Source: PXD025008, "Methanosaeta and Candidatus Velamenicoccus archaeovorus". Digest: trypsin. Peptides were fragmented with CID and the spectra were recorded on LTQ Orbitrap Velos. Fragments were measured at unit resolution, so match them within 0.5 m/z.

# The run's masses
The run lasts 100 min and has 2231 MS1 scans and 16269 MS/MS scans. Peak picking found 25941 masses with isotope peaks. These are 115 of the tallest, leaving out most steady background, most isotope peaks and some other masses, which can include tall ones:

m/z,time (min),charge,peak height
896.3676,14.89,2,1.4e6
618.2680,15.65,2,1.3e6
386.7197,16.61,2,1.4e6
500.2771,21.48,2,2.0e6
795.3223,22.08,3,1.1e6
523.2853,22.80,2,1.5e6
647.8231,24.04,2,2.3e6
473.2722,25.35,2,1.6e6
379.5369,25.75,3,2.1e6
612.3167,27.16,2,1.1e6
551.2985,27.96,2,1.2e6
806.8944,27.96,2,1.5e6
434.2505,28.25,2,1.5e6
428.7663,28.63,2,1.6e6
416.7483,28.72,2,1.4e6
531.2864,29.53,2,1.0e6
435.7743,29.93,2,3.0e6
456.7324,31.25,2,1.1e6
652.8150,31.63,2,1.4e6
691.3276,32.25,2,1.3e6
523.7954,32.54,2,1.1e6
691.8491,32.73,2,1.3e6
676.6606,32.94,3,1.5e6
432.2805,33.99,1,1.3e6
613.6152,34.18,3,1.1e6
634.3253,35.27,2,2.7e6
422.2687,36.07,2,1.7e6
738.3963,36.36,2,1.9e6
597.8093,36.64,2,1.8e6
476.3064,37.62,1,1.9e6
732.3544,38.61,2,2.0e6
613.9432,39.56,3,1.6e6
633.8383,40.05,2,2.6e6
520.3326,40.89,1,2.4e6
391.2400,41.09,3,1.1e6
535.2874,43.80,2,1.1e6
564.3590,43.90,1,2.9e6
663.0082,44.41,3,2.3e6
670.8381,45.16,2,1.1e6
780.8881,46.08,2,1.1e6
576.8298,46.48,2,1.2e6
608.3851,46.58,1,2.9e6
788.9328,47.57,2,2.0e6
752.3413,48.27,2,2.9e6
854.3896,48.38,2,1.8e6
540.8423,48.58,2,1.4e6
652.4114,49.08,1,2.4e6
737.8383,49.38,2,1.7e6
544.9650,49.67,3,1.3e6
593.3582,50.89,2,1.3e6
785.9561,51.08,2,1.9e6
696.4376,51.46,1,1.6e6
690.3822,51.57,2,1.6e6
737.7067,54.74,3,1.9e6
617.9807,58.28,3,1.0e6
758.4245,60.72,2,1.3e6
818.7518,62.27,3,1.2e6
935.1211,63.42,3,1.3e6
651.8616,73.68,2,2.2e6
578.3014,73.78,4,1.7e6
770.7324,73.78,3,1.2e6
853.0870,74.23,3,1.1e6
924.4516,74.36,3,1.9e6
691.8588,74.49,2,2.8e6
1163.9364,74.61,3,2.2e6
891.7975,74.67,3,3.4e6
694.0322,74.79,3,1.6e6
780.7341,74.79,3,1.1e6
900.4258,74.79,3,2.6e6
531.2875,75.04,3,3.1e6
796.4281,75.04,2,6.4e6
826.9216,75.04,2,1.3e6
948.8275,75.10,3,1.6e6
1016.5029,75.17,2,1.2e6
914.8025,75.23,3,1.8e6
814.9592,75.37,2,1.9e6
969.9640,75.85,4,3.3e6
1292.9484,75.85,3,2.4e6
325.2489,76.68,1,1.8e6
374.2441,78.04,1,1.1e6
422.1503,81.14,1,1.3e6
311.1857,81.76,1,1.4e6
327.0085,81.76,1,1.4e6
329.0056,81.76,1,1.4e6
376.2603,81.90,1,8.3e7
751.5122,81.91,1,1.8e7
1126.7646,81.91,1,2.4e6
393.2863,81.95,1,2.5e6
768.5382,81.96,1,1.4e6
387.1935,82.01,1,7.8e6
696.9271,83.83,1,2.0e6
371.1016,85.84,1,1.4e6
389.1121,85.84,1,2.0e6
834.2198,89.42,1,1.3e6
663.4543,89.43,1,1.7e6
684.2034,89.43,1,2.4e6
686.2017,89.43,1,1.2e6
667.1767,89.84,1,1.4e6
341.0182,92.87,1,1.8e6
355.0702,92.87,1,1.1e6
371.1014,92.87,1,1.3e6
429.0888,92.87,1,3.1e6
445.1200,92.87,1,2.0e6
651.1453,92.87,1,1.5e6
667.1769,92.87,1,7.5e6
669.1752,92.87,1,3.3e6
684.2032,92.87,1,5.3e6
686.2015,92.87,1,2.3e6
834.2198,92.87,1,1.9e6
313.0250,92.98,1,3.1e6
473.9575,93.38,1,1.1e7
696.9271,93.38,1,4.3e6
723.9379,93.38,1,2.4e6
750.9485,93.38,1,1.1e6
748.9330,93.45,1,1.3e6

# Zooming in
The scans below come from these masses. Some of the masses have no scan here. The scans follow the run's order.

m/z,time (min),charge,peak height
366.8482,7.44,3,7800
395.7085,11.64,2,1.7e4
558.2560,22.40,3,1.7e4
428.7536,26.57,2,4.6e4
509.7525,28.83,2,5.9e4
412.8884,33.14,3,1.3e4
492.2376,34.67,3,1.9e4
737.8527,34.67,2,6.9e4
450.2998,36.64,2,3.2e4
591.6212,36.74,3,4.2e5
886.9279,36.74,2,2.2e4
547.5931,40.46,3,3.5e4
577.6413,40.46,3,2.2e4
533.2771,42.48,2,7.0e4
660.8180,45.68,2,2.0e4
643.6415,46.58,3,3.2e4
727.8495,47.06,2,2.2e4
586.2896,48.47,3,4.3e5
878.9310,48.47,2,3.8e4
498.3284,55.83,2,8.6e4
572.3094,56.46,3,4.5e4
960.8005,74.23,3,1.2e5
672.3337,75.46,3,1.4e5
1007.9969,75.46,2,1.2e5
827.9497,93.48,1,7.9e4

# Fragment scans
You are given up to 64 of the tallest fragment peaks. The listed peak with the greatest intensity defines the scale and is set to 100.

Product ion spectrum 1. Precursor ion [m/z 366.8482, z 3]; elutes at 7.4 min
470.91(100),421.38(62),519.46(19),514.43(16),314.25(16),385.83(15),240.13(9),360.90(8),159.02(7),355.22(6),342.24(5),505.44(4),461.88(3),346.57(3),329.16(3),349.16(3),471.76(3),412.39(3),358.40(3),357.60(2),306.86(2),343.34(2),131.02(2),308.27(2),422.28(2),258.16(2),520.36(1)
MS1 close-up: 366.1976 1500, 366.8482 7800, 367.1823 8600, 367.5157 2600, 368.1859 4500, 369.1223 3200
Assignments: y5^2+ = 306.86 | y6^2+ = 342.24 | y7^2+ = 385.83 | y8^2+ = 421.38 | y9^2+ = 470.91 | y9^3+ = 314.25 | y10^2+ = 514.43 | b2 = 159.02 | b3 = 258.16 | b4 = 329.16 | b3-18 = 240.13 | a2 = 131.02 | precursor-18^3+ = 360.90
Leading candidate: ASVASAGNEHR
Posterior probability: 99%

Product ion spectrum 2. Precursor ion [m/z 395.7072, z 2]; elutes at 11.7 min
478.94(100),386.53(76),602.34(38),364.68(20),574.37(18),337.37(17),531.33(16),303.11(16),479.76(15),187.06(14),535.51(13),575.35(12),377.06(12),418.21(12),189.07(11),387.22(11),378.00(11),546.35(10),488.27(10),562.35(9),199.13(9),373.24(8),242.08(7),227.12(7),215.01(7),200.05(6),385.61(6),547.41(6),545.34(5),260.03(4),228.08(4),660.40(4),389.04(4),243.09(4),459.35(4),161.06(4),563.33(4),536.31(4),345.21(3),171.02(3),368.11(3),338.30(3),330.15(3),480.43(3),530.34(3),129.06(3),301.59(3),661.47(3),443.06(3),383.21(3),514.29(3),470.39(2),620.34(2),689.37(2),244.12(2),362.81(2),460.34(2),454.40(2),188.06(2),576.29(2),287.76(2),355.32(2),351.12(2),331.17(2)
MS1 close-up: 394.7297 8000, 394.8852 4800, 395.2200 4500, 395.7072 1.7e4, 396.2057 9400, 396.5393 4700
Assignments: y2 = 303.11 | y3 = 418.21 | y4 = 531.33 | y5 = 602.34 | y6 = 689.37 | b2 = 189.07 | b4 = 373.24 | b5 = 488.27 | y4-17 = 514.29 | b2-18 = 171.02 | b3-18 = 242.08 | a2 = 161.06 | precursor-18^2+ = 386.53
Leading candidate: TSALDQR
Posterior probability: 85%

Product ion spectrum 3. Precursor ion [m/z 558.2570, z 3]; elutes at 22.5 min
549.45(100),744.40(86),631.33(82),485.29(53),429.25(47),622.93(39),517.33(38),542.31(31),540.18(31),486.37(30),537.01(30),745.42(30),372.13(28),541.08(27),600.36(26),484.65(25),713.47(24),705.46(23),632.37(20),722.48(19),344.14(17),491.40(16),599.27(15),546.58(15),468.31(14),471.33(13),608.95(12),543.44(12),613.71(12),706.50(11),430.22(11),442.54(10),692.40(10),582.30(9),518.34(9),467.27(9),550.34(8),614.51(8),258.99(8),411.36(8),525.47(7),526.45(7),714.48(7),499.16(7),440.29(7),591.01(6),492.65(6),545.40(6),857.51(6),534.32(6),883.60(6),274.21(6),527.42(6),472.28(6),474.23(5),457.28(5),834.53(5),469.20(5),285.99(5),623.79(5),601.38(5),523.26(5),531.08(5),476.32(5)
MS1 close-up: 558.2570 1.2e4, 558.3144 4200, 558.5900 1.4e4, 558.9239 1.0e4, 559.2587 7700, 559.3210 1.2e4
Assignments: y4 = 429.25 | y5 = 542.31 | y6 = 705.46 | y7 = 834.53 | y8^2+ = 491.40 | y10^2+ = 600.36 | y12^2+ = 722.48 | b4 = 474.23 | b5 = 545.40 | b6 = 692.40 | b8^2+ = 484.65 | b10^2+ = 622.93 | y12-18^2+ = 713.47 | b4-17 = 457.28 | y4 isotope = 430.22 | y5 isotope = 543.44 | y6 isotope = 706.50
Leading candidate: TKDEAM[Oxidation]M[Oxidation]EYLPANK
Posterior probability: 99%

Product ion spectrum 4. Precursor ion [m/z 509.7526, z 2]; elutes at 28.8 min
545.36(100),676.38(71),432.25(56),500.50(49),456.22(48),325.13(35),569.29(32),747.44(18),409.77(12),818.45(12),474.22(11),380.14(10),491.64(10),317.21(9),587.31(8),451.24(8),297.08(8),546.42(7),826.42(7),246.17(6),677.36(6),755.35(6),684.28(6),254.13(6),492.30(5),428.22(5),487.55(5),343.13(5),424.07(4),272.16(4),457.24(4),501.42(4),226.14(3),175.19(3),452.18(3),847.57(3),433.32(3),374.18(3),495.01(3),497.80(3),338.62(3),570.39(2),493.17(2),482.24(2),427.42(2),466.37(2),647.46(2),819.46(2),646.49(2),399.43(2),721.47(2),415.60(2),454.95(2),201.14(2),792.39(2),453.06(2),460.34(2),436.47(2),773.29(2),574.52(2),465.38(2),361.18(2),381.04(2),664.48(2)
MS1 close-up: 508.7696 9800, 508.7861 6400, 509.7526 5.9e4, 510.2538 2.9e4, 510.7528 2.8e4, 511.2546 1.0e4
Assignments: y1 = 175.19 | y2 = 246.17 | y3 = 317.21 | y4 = 432.25 | y5 = 545.36 | y6 = 676.38 | y7 = 747.44 | y7^2+ = 374.18 | y8 = 818.45 | y8^2+ = 409.77 | b3 = 272.16 | b4 = 343.13 | b5 = 474.22 | b6 = 587.31 | b3-18 = 254.13 | b4-18 = 325.13 | b5-18 = 456.22 | b6-18 = 569.29 | b7-18 = 684.28 | b8-18 = 755.35 | b9-18 = 826.42 | precursor-18^2+ = 500.50 | y4 isotope = 433.32 | b5-18 isotope = 457.24 | y5 isotope = 546.42 | b6-18 isotope = 570.39 | y6 isotope = 677.36 | y8 isotope = 819.46
Leading candidate: EAAAMLDAAR
Posterior probability: 99%

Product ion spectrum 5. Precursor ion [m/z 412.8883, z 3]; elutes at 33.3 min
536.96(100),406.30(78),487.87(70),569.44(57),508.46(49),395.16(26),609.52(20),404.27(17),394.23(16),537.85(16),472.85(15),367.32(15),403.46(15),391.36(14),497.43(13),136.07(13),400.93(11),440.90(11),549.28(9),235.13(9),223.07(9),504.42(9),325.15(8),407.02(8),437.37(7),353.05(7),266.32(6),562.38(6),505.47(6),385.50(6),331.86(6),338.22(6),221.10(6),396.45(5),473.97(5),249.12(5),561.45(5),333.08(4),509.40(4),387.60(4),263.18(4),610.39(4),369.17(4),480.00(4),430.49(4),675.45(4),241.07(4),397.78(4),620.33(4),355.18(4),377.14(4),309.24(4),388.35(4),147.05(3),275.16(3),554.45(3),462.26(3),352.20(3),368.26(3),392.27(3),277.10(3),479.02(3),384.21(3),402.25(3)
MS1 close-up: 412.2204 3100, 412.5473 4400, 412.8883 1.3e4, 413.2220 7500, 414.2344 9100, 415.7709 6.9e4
Assignments: y1 = 147.05 | y2 = 275.16 | y5 = 504.42 | y9^2+ = 487.87 | y10^2+ = 569.44 | b2 = 263.18 | b5 = 620.33 | b6^2+ = 367.32 | b9-18^2+ = 472.85 | b10-18^2+ = 536.96 | a2 = 235.13 | imm Y = 136.07
Leading candidate: VYDELLGGDKK
Posterior probability: 85%

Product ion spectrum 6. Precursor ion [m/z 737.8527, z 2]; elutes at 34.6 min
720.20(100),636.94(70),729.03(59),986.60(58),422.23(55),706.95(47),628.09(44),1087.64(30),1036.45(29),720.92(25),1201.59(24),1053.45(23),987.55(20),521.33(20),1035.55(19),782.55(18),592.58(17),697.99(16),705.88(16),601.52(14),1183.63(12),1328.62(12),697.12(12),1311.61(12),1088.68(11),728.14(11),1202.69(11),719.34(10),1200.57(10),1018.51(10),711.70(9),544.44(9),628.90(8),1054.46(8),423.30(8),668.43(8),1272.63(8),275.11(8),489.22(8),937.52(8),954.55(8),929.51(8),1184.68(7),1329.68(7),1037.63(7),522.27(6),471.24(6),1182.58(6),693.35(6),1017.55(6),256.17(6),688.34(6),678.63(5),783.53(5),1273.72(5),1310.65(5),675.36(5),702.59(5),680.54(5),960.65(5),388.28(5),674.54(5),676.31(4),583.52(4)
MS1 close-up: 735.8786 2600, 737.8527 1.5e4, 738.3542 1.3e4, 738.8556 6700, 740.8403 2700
Assignments: y2 = 275.11 | y3 = 422.23 | y4 = 521.33 | y5 = 668.43 | y6 = 782.55 | y7 = 929.51 | y8 = 986.60 | y9 = 1087.64 | y9^2+ = 544.44 | y10 = 1201.59 | y10^2+ = 601.52 | y11 = 1272.63 | y11^2+ = 636.94 | b4 = 388.28 | b5 = 489.22 | b7 = 693.35 | b9 = 954.55 | b10 = 1053.45 | b11 = 1200.57 | b12 = 1328.62 | b3-18 = 256.17 | b5-18 = 471.24 | b7-18 = 675.36 | b9-17 = 937.52 | b10-18 = 1035.55 | b10-17 = 1036.45 | b11-18 = 1182.58 | b12-18 = 1310.65 | b12-17 = 1311.61 | y10-18 or b11-17 = 1183.63 | precursor-18^2+ = 729.03 | y3 isotope = 423.30 | y4 isotope = 522.27 | y6 isotope = 783.53 | y8 isotope = 987.55 | b10-17 isotope = 1037.63 | b10 isotope = 1054.46 | y9 isotope = 1088.68 | y10 isotope = 1202.69 | y11 isotope = 1273.72 | b12 isotope = 1329.68
Leading candidate: TTANTGM[Oxidation]NFVFQK
Posterior probability: 99%

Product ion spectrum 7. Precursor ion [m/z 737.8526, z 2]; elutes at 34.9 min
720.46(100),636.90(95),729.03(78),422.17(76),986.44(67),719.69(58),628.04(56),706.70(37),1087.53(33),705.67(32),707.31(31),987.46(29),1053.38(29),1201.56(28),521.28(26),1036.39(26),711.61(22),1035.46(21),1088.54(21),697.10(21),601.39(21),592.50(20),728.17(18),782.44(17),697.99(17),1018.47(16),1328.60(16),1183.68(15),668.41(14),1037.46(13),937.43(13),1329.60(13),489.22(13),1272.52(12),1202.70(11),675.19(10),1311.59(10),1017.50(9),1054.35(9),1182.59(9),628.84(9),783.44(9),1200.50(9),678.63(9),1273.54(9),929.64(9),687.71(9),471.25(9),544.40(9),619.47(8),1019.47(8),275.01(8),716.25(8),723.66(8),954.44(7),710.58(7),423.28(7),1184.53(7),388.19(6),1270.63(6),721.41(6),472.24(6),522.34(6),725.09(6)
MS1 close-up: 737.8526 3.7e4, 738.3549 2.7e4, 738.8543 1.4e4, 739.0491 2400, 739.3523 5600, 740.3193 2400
Same precursor as scan 6 and at about the same time. Recurring here: that scan's y6, y8, y9, y9^2+, y10, y10^2+, y11 and y11^2+.
Assignments: y2 = 275.01 | y3 = 422.17 | y4 = 521.28 | y5 = 668.41 | y6 = 782.44 | y8 = 986.44 | y9 = 1087.53 | y9^2+ = 544.40 | y10 = 1201.56 | y10^2+ = 601.39 | y11 = 1272.52 | y11^2+ = 636.90 | b4 = 388.19 | b5 = 489.22 | b9 = 954.44 | b10 = 1053.38 | b11 = 1200.50 | b12 = 1328.60 | b5-18 = 471.25 | b7-18 = 675.19 | b9-17 = 937.43 | b10-18 = 1035.46 | b10-17 = 1036.39 | b11-18 = 1182.59 | b12-17 = 1311.59 | precursor-18^2+ = 729.03 | y3 isotope = 423.28 | y4 isotope = 522.34 | y6 isotope = 783.44 | y8 isotope = 987.46 | b10-17 isotope = 1037.46 | b10 isotope = 1054.35 | y9 isotope = 1088.54 | y10 isotope = 1202.70 | y11 isotope = 1273.54 | b12 isotope = 1329.60
Leading candidate: TTANTGM[Oxidation]NFVFQK
Posterior probability: 99%

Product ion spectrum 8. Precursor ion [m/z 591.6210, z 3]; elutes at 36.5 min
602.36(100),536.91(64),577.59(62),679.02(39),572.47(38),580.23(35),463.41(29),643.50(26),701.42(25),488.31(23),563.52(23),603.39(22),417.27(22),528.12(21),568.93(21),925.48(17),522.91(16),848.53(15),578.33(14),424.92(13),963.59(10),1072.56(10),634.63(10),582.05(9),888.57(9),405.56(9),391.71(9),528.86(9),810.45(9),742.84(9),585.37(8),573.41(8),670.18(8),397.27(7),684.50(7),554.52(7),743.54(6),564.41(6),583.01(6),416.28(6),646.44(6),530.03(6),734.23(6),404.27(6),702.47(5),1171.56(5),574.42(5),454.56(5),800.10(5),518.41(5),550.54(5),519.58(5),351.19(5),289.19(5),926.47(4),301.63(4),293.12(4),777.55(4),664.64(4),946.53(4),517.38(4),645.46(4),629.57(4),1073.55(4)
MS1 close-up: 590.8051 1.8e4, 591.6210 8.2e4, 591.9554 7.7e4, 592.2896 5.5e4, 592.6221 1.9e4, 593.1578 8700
Assignments: y2 = 289.19 | y3 = 417.27 | y4 = 488.31 | y5 = 602.36 | y6 = 701.42 | y7 = 848.53 | y7^2+ = 424.92 | y8 = 963.59 | b7 = 810.45 | b7^2+ = 405.56 | b8 = 925.48 | b8^2+ = 463.41 | b9 = 1072.56 | b9^2+ = 536.91 | b10 = 1171.56 | b11^2+ = 643.50 | b12^2+ = 679.02 | b13^2+ = 742.84 | b14^2+ = 800.10 | y5-17 = 585.37 | y8-17 = 946.53 | b10-18^2+ = 577.59 | y5 isotope = 603.39 | y6 isotope = 702.47 | b8 isotope = 926.47 | b9 isotope = 1073.55
Leading candidate: ANLHM[Oxidation]NLDFVNAQNR
Posterior probability: 99%

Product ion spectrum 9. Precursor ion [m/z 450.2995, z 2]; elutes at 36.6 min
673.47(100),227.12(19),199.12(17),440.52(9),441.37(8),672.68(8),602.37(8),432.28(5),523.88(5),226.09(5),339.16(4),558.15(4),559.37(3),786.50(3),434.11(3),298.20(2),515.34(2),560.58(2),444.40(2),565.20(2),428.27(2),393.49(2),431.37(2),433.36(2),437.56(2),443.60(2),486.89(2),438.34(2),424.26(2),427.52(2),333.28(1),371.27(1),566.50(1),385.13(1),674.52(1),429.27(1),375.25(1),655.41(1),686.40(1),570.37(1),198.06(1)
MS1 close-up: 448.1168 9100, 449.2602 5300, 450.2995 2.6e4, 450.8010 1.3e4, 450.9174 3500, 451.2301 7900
Assignments: y4 = 444.40 | y5 = 515.34 | y6 = 602.37 | y7 = 673.47 | y8 = 786.50 | b2 = 227.12 | b3 = 298.20 | a2 = 199.12 | a5 = 428.27 | y7 isotope = 674.52
Leading candidate: IIASAILAK
Posterior probability: 99%

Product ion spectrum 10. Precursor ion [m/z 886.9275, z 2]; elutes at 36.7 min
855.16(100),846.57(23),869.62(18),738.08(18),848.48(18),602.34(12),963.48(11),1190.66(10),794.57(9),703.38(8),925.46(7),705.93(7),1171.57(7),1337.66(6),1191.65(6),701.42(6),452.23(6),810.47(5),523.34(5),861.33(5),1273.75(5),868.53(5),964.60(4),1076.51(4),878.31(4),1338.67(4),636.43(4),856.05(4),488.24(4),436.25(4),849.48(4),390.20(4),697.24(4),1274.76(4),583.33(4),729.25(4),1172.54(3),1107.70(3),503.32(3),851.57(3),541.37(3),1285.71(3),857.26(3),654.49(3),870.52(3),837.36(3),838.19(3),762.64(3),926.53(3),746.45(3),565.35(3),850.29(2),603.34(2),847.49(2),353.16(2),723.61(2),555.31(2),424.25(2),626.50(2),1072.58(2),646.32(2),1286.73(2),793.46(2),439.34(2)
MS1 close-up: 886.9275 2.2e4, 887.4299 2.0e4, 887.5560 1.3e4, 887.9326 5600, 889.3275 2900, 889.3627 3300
The same neutral mass as scan 8, in a different charge state and at about the same time. Recurring here: scan 8's b8, b9, b10, y4, y5, y6, y7 and y8.
Assignments: y4 = 488.24 | y5 = 602.34 | y6 = 701.42 | y7 = 848.48 | y8 = 963.48 | y9 = 1076.51 | y10 = 1190.66 | y11 = 1337.66 | y12^2+ = 738.08 | y13^2+ = 794.57 | y14^2+ = 851.57 | b4 = 436.25 | b5 = 583.33 | b7 = 810.47 | b8 = 925.46 | b9 = 1072.58 | b10 = 1171.57 | b11 = 1285.71 | b5-18 = 565.35 | b7-17 = 793.46 | a5 = 555.31 | y5 isotope = 603.34 | y7 isotope = 849.48 | b8 isotope = 926.53 | y8 isotope = 964.60 | y10 isotope = 1191.65 | b11 isotope = 1286.73
Leading candidate: ANLHM[Oxidation]NLDFVNAQNR
Posterior probability: 99%

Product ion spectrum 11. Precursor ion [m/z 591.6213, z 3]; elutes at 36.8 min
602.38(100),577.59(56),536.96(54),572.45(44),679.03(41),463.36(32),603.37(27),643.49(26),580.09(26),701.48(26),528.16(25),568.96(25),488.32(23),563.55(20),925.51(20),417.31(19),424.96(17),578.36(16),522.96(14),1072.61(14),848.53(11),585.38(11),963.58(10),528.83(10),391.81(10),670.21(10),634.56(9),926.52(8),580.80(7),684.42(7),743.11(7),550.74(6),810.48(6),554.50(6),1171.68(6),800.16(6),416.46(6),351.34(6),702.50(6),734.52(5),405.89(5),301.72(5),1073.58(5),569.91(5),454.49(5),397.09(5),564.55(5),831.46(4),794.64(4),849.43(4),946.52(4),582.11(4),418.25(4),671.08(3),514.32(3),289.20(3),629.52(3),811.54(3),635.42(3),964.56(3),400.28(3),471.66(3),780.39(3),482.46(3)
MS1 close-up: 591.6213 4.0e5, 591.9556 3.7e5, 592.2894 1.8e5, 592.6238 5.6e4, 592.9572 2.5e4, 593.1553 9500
Same precursor as scan 8 and at about the same time. The peaks in common include that scan's y2, y3, y4, y5, y6, y7, y7^2+ and y8.
Assignments: y2 = 289.20 | y3 = 417.31 | y4 = 488.32 | y5 = 602.38 | y5^2+ = 301.72 | y6 = 701.48 | y6^2+ = 351.34 | y7 = 848.53 | y7^2+ = 424.96 | y8 = 963.58 | y8^2+ = 482.46 | y13^2+ = 794.64 | b7 = 810.48 | b7^2+ = 405.89 | b8 = 925.51 | b8^2+ = 463.36 | b9 = 1072.61 | b9^2+ = 536.96 | b10 = 1171.68 | b11^2+ = 643.49 | b12^2+ = 679.03 | b13^2+ = 743.11 | b14^2+ = 800.16 | y3-17 = 400.28 | y5-17 = 585.38 | y6-17 = 684.42 | y7-17 = 831.46 | y8-17 = 946.52 | b10-18^2+ = 577.59 | b11-18^2+ = 634.56 | y5 isotope = 603.37 | y6 isotope = 702.50 | b7 isotope = 811.54 | y7 isotope = 849.43 | b8 isotope = 926.52 | y8 isotope = 964.56 | b9 isotope = 1073.58
Leading candidate: ANLHM[Oxidation]NLDFVNAQNR
Posterior probability: 99%

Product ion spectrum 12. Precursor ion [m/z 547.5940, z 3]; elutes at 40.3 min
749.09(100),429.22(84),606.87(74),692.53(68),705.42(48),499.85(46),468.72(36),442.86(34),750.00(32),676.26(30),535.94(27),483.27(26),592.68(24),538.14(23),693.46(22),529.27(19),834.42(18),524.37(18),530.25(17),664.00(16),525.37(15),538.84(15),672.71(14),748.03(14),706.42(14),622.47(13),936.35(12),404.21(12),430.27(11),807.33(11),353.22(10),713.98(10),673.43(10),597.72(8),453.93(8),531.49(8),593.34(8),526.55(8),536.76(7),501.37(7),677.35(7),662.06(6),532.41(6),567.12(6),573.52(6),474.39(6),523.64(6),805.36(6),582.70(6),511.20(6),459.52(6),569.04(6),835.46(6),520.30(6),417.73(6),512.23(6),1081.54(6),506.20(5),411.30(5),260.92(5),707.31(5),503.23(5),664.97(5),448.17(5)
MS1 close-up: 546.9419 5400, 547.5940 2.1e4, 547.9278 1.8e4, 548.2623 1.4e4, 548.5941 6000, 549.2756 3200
Against scan 3, the neutral mass is about 31.99 Da lighter. Shared peaks include that scan's y4, y6 and y7. Shifted by that mass, divided by the ion's charge: scan 3's b8^2+ to 468.72, b10^2+ to 606.87.
Assignments: y4 = 429.22 | y6 = 705.42 | y6^2+ = 353.22 | y7 = 834.42 | y7^2+ = 417.73 | y8^2+ = 483.27 | b6 = 676.26 | b7 = 807.33 | b7^2+ = 404.21 | b8 = 936.35 | b8^2+ = 468.72 | b10^2+ = 606.87 | b13^2+ = 748.03 | y4-18 = 411.30 | y5-18 = 524.37 | b10-18^2+ = 597.72 | y4 isotope = 430.27 | b6 isotope = 677.35 | y7 isotope = 835.46
Leading candidate: TKDEAMMEYLPANK
Posterior probability: 99%

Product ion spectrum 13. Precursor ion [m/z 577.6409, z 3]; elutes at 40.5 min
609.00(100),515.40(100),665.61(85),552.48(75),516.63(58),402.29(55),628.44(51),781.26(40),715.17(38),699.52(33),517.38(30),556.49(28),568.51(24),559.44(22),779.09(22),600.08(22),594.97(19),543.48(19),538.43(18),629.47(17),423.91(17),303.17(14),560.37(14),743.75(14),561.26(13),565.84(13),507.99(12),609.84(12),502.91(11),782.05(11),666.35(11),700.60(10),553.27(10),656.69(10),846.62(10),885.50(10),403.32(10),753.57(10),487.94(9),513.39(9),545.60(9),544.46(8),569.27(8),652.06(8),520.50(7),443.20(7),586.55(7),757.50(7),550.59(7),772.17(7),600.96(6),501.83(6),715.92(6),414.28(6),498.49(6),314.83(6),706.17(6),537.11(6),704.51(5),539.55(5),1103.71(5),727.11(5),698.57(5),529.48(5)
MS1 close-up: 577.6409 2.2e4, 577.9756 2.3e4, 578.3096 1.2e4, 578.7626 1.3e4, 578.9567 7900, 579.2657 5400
Assignments: y2 = 303.17 | y3 = 402.29 | y4 = 515.40 | y5 = 628.44 | y6 = 699.52 | y7 = 846.62 | y7^2+ = 423.91 | y8^2+ = 487.94 | y9 = 1103.71 | y13^2+ = 781.26 | b4 = 414.28 | b5 = 513.39 | b7 = 757.50 | b8 = 885.50 | b8^2+ = 443.20 | b11^2+ = 609.00 | b12^2+ = 665.61 | b13^2+ = 715.17 | b14^2+ = 779.09 | b9-18^2+ = 507.99 | b11-18^2+ = 600.08 | b10-18^2+ or y9-18^2+ = 543.48 | y9^2+ or b10^2+ = 552.48 | y3 isotope = 403.32 | y5 isotope = 629.47 | y6 isotope = 700.60
Leading candidate: GLDKVDEQM[Oxidation]ALLVQR
Posterior probability: 99%

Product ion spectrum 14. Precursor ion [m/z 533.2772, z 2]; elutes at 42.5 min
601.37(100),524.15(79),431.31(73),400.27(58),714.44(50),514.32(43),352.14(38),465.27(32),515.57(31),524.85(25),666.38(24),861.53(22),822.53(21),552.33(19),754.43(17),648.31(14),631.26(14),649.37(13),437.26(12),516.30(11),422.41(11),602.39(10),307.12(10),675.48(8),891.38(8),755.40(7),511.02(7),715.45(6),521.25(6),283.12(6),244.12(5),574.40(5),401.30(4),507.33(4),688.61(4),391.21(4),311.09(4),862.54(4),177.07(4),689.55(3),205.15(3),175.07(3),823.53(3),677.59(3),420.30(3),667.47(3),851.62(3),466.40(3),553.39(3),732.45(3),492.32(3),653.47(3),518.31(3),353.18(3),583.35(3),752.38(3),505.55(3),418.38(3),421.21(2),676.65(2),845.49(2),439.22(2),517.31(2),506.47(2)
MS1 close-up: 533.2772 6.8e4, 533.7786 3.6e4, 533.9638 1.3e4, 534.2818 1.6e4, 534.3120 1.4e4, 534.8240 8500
Assignments: y1 = 175.07 | y3 = 400.27 | y4 = 514.32 | y5 = 601.37 | y6 = 714.44 | y7 = 861.53 | y7^2+ = 431.31 | b2 = 205.15 | b3 = 352.14 | b4 = 465.27 | b5 = 552.33 | b6 = 666.38 | b8 = 891.38 | y5-18 = 583.35 | y7-18^2+ = 422.41 | b6-18 = 648.31 | a2 = 177.07 | a4 = 437.26 | precursor-18^2+ = 524.15 | b3 isotope = 353.18 | y3 isotope = 401.30 | b4 isotope = 466.40 | b5 isotope = 553.39 | y5 isotope = 602.39 | b6 isotope = 667.47 | y6 isotope = 715.45 | y7 isotope = 862.54
Leading candidate: GFFLSNPQR
Posterior probability: 99%

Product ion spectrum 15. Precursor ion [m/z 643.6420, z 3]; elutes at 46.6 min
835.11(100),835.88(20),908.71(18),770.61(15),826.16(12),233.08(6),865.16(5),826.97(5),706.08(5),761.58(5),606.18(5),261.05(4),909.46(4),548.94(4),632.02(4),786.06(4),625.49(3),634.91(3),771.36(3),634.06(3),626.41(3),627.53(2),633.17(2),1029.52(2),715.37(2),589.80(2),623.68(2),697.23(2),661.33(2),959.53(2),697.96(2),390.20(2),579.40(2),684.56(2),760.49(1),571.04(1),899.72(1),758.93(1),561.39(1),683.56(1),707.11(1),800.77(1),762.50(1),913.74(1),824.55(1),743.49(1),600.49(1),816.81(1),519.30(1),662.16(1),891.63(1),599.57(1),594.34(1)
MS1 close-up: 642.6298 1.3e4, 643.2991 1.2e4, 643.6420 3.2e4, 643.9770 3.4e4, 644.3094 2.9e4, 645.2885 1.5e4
Assignments: y9^2+ = 548.94 | y11^2+ = 706.08 | y14^2+ = 908.71 | y14^3+ = 606.18 | a2 = 233.08 | y12^2+ or b12^2+ = 770.61 | y13^2+ or b13^2+ = 835.11
Leading candidate: LFEEQWHAQQELENK
Posterior probability: 99%

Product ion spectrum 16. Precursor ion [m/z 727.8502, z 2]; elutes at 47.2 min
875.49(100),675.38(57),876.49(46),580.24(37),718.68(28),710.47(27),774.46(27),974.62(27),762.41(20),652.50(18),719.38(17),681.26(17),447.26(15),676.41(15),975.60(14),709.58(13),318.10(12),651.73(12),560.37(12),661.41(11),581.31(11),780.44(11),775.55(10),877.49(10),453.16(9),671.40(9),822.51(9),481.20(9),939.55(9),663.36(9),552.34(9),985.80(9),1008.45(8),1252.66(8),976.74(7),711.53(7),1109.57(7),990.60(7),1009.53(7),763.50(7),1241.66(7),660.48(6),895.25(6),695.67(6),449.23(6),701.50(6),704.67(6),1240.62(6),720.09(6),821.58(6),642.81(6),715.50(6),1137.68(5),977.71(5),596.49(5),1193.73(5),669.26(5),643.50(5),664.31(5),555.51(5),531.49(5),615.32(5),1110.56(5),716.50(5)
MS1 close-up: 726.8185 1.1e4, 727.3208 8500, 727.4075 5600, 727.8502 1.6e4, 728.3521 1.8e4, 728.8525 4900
Assignments: y4 = 447.26 | y5 = 560.37 | y6 = 675.38 | y7 = 774.46 | y8 = 875.49 | y9 = 974.62 | y10 = 1137.68 | b3 = 318.10 | b4 = 481.20 | b5 = 580.24 | b6 = 681.26 | b7 = 780.44 | b9 = 1008.45 | b11 = 1193.73 | b6-18 = 663.36 | b7-18 = 762.41 | b9-18 = 990.60 | a4 = 453.16 | a5 = 552.34 | precursor-18^2+ = 718.68 | b5 isotope = 581.31 | y6 isotope = 676.41 | b7-18 isotope = 763.50 | y7 isotope = 775.55 | y8 isotope = 876.49 | y9 isotope = 975.60
Leading candidate: MADYVTVDLNASR
Posterior probability: 99%

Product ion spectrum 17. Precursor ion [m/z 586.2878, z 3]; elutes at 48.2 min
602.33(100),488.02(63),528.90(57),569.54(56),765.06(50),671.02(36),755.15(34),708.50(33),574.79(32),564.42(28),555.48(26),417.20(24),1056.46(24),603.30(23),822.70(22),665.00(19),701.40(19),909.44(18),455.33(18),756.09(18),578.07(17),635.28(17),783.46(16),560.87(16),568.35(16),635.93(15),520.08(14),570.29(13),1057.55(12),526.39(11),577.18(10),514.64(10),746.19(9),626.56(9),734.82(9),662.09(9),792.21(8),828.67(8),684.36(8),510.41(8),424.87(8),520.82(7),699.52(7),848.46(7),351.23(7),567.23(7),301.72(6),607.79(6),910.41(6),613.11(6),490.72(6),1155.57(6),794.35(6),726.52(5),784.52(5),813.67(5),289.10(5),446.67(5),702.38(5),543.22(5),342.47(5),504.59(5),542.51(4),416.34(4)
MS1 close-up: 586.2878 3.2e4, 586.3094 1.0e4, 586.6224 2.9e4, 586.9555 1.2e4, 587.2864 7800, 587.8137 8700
Against scan 10, this peptide measures about 16.00 Da lighter. Shared peaks include that scan's y5, y6 and y7. Moved by the same mass: that scan's b5 to 567.23, b7 to 794.35, b8 to 909.44, b9 to 1056.46, b10 to 1155.57.
Assignments: y2 = 289.10 | y3 = 417.20 | y5 = 602.33 | y5^2+ = 301.72 | y6 = 701.40 | y6^2+ = 351.23 | y7 = 848.46 | y7^2+ = 424.87 | b5 = 567.23 | b7 = 794.35 | b8 = 909.44 | b8^2+ = 455.33 | b9 = 1056.46 | b9^2+ = 528.90 | b10 = 1155.57 | b11^2+ = 635.28 | b12^2+ = 671.02 | b13^2+ = 734.82 | b14^2+ = 792.21 | y6-17 = 684.36 | b10-18^2+ = 569.54 | y5 isotope = 603.30 | y6 isotope = 702.38 | b8 isotope = 910.41 | b9 isotope = 1057.55
Leading candidate: ANLHMNLDFVNAQNR
Posterior probability: 99%

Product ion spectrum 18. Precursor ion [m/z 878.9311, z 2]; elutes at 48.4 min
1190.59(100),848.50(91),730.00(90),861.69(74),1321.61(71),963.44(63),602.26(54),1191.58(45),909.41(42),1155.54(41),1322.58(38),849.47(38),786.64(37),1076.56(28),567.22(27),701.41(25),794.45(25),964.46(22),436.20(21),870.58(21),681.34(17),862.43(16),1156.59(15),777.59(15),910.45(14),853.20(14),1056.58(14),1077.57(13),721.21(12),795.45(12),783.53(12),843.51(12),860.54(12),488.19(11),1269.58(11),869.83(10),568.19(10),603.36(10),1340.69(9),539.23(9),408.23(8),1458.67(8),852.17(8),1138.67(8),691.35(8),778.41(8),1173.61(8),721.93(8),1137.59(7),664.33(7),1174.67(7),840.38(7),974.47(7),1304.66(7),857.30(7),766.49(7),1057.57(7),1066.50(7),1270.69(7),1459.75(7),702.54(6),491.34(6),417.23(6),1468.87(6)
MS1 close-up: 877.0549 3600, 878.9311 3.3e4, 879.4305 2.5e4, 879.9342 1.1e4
Same neutral mass as scan 17, in a different charge state and at about the same time. Recurring here: scan 17's b7, b8, b9, b10, y3, y5, y6 and y7.
Assignments: y3 = 417.23 | y4 = 488.19 | y5 = 602.26 | y6 = 701.41 | y7 = 848.50 | y8 = 963.44 | y9 = 1076.56 | y10 = 1190.59 | y11 = 1321.61 | y12 = 1458.67 | y12^2+ = 730.00 | y13^2+ = 786.64 | y14^2+ = 843.51 | b4 = 436.20 | b5 = 567.22 | b6 = 681.34 | b7 = 794.45 | b8 = 909.41 | b9 = 1056.58 | b10 = 1155.54 | b11 = 1269.58 | b12 = 1340.69 | b13 = 1468.87 | y10-17 = 1173.61 | y11-17 = 1304.66 | b6-17 = 664.33 | b10-18 = 1137.59 | b10-17 = 1138.67 | a4 = 408.23 | a5 = 539.23 | precursor-18^2+ = 869.83 | b5 isotope = 568.19 | y5 isotope = 603.36 | y6 isotope = 702.54 | b7 isotope = 795.45 | y7 isotope = 849.47 | b8 isotope = 910.45 | y8 isotope = 964.46 | b9 isotope = 1057.57 | y9 isotope = 1077.57 | b10 isotope = 1156.59 | y10 isotope = 1191.58 | b11 isotope = 1270.69 | y11 isotope = 1322.58 | y12 isotope = 1459.75
Leading candidate: ANLHMNLDFVNAQNR
Posterior probability: 99%

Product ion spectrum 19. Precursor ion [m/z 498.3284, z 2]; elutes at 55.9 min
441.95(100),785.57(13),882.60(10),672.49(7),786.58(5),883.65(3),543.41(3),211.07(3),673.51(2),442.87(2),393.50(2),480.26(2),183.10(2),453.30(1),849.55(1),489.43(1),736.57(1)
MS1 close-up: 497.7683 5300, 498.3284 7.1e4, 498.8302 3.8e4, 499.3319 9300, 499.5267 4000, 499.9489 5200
Assignments: y5 = 543.41 | y6 = 672.49 | y7 = 785.57 | y7^2+ = 393.50 | y8 = 882.60 | y8^2+ = 441.95 | b2 = 211.07 | b4 = 453.30 | b8 = 849.55 | a2 = 183.10 | y6 isotope = 673.51 | y7 isotope = 786.58 | y8 isotope = 883.65
Leading candidate: IPLEILAVK
Posterior probability: 99%

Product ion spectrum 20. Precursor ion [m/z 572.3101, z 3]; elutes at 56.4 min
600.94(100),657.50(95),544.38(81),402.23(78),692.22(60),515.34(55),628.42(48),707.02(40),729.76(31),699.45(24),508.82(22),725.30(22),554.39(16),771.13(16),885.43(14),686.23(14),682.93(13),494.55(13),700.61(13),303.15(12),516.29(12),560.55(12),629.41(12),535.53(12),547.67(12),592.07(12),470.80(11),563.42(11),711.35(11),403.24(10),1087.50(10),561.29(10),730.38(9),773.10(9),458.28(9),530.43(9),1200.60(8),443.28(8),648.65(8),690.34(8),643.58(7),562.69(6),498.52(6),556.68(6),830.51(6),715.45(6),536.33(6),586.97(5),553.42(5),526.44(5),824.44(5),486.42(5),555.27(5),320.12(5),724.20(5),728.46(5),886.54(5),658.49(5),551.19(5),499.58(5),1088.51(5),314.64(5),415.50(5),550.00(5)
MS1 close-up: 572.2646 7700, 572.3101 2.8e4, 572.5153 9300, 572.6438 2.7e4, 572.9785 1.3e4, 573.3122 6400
Relative to scan 13, this peptide measures about 15.99 Da lighter. Shared peaks include that scan's b8, b8^2+, y2, y3, y4, y5 and y6. Moved by the same mass, divided by the ion's charge: that scan's b11^2+ to 600.94, b12^2+ to 657.50, b13^2+ to 707.02, b14^2+ to 771.13, y7 to 830.51.
Assignments: y2 = 303.15 | y3 = 402.23 | y4 = 515.34 | y5 = 628.42 | y6 = 699.45 | y7 = 830.51 | y12^2+ = 715.45 | y13^2+ = 773.10 | b8 = 885.43 | b8^2+ = 443.28 | b9^2+ = 508.82 | b11 = 1200.60 | b11^2+ = 600.94 | b12^2+ = 657.50 | b13^2+ = 707.02 | b14^2+ = 771.13 | y9-18^2+ or b10-18^2+ = 535.53 | b10^2+ or y9^2+ = 544.38 | b10 or y9 = 1087.50 | y3 isotope = 403.24 | y4 isotope = 516.29 | y5 isotope = 629.41 | y6 isotope = 700.61 | b8 isotope = 886.54
Leading candidate: GLDKVDEQMALLVQR
Posterior probability: 99%

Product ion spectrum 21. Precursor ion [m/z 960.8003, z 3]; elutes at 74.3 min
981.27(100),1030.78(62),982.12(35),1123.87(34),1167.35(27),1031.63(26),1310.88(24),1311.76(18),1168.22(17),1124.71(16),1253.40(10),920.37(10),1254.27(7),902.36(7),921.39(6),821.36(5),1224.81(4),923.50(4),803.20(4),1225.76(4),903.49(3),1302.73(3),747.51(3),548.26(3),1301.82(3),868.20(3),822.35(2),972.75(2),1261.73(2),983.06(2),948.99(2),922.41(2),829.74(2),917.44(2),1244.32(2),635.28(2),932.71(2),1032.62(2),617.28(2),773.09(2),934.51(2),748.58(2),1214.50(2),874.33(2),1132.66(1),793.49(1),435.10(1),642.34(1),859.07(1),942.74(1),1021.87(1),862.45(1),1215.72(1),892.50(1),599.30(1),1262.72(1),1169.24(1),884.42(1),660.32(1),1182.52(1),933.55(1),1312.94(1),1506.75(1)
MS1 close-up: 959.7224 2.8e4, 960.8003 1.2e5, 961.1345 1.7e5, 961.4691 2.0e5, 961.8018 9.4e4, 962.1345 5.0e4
Assignments: -
Leading candidate: not identified

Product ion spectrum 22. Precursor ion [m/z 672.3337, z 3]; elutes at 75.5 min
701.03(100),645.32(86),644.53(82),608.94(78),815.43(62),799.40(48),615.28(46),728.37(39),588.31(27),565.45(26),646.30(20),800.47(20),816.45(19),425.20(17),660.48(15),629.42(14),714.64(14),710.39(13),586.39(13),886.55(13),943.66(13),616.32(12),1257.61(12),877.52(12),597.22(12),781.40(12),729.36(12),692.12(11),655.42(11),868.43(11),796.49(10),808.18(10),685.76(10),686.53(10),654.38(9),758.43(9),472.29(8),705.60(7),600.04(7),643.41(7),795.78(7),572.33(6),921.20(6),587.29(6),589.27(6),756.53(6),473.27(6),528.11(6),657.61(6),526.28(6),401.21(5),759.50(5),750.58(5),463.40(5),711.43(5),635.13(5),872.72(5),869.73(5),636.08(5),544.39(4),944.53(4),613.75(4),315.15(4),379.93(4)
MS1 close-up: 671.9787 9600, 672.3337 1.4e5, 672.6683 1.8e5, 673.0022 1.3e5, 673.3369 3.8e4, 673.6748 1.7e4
Assignments: y3 = 425.20 | y4 = 588.31 | y5 = 645.32 | y6 = 758.43 | y6^2+ = 379.93 | y7 = 815.43 | y8^2+ = 472.29 | y9^2+ = 565.45 | y10^2+ = 608.94 | y11^2+ = 644.53 | y12^2+ = 701.03 | y13^2+ = 750.58 | y14^2+ = 808.18 | y15^2+ = 872.72 | b4 = 401.21 | b6 = 615.28 | b7 = 728.37 | b8 = 799.40 | b9 = 886.55 | b12 = 1257.61 | b12^2+ = 629.42 | b13^2+ = 685.76 | b14^2+ = 714.64 | b16^2+ = 877.52 | b17^2+ = 921.20 | b6-18 = 597.22 | b7-18 = 710.39 | b8-18 = 781.40 | b9-18 or b16-18^2+ = 868.43 | y4 isotope = 589.27 | b6 isotope = 616.32 | y5 isotope = 646.30 | b7-18 isotope = 711.43 | b7 isotope = 729.36 | y6 isotope = 759.50 | b8 isotope = 800.47 | y7 isotope = 816.45
Leading candidate: ASLEDVLASWQGLGYYSR
Posterior probability: 99%

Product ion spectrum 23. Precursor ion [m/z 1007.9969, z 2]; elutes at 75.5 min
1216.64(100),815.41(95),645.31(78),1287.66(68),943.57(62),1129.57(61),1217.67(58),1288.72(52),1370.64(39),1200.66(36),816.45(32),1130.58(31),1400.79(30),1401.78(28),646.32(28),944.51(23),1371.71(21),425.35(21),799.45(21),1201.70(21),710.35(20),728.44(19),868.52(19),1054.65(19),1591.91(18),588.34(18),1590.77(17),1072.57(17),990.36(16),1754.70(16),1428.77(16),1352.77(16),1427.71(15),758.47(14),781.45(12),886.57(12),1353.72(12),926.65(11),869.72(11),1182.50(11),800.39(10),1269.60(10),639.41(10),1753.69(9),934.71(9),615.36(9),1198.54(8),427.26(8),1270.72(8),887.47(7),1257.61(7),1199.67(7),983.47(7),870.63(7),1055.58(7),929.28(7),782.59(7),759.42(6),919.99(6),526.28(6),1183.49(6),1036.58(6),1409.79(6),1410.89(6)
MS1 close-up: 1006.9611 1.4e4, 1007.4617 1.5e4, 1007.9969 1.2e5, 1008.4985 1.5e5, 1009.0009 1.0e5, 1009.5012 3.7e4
Same neutral mass as scan 22, in a different charge state and at about the same time. The peaks in common include that scan's b8, b9, b12, y3, y4, y5, y6 and y7.
Assignments: y3 = 425.35 | y4 = 588.34 | y5 = 645.31 | y6 = 758.47 | y7 = 815.41 | y8 = 943.57 | y9 = 1129.57 | y10 = 1216.64 | y11 = 1287.66 | y12 = 1400.79 | y16^2+ = 929.28 | b6 = 615.36 | b7 = 728.44 | b8 = 799.45 | b9 = 886.57 | b10 = 1072.57 | b11 = 1200.66 | b12 = 1257.61 | b13 = 1370.64 | b14 = 1427.71 | b15 = 1590.77 | y10-18 = 1198.54 | y11-18 = 1269.60 | y16-18^2+ = 919.99 | b7-18 = 710.35 | b8-18 = 781.45 | b9-18 = 868.52 | b10-18 = 1054.65 | b13-18 = 1352.77 | b14-18 = 1409.79 | y5 isotope = 646.32 | y6 isotope = 759.42 | b8-18 isotope = 782.59 | b8 isotope = 800.39 | y7 isotope = 816.45 | b9 isotope = 887.47 | y8 isotope = 944.51 | y9 isotope = 1130.58 | b11 isotope = 1201.70 | y10 isotope = 1217.67 | y11 isotope = 1288.72 | b13 isotope = 1371.71 | y12 isotope = 1401.78 | b14-18 isotope = 1410.89 | b14 isotope = 1428.77 | b15 isotope = 1591.91
Leading candidate: ASLEDVLASWQGLGYYSR
Posterior probability: 99%

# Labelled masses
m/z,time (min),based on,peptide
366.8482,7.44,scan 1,ASVASAGNEHR
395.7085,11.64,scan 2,TSALDQR
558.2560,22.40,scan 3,TKDEAM[Oxidation]M[Oxidation]EYLPANK
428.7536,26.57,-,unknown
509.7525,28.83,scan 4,EAAAMLDAAR
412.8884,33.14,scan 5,VYDELLGGDKK
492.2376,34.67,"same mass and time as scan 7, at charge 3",TTANTGM[Oxidation]NFVFQK
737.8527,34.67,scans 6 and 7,TTANTGM[Oxidation]NFVFQK
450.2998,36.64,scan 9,IIASAILAK
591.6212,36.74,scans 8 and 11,ANLHM[Oxidation]NLDFVNAQNR
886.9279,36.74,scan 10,ANLHM[Oxidation]NLDFVNAQNR
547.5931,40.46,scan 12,TKDEAMMEYLPANK
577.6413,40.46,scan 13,GLDKVDEQM[Oxidation]ALLVQR
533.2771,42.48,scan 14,GFFLSNPQR
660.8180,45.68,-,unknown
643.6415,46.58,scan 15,LFEEQWHAQQELENK
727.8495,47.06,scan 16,MADYVTVDLNASR
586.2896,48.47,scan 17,ANLHMNLDFVNAQNR
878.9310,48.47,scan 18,ANLHMNLDFVNAQNR
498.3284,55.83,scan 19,IPLEILAVK
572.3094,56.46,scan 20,GLDKVDEQMALLVQR
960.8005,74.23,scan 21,unknown
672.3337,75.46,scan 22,ASLEDVLASWQGLGYYSR
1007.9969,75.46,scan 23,ASLEDVLASWQGLGYYSR
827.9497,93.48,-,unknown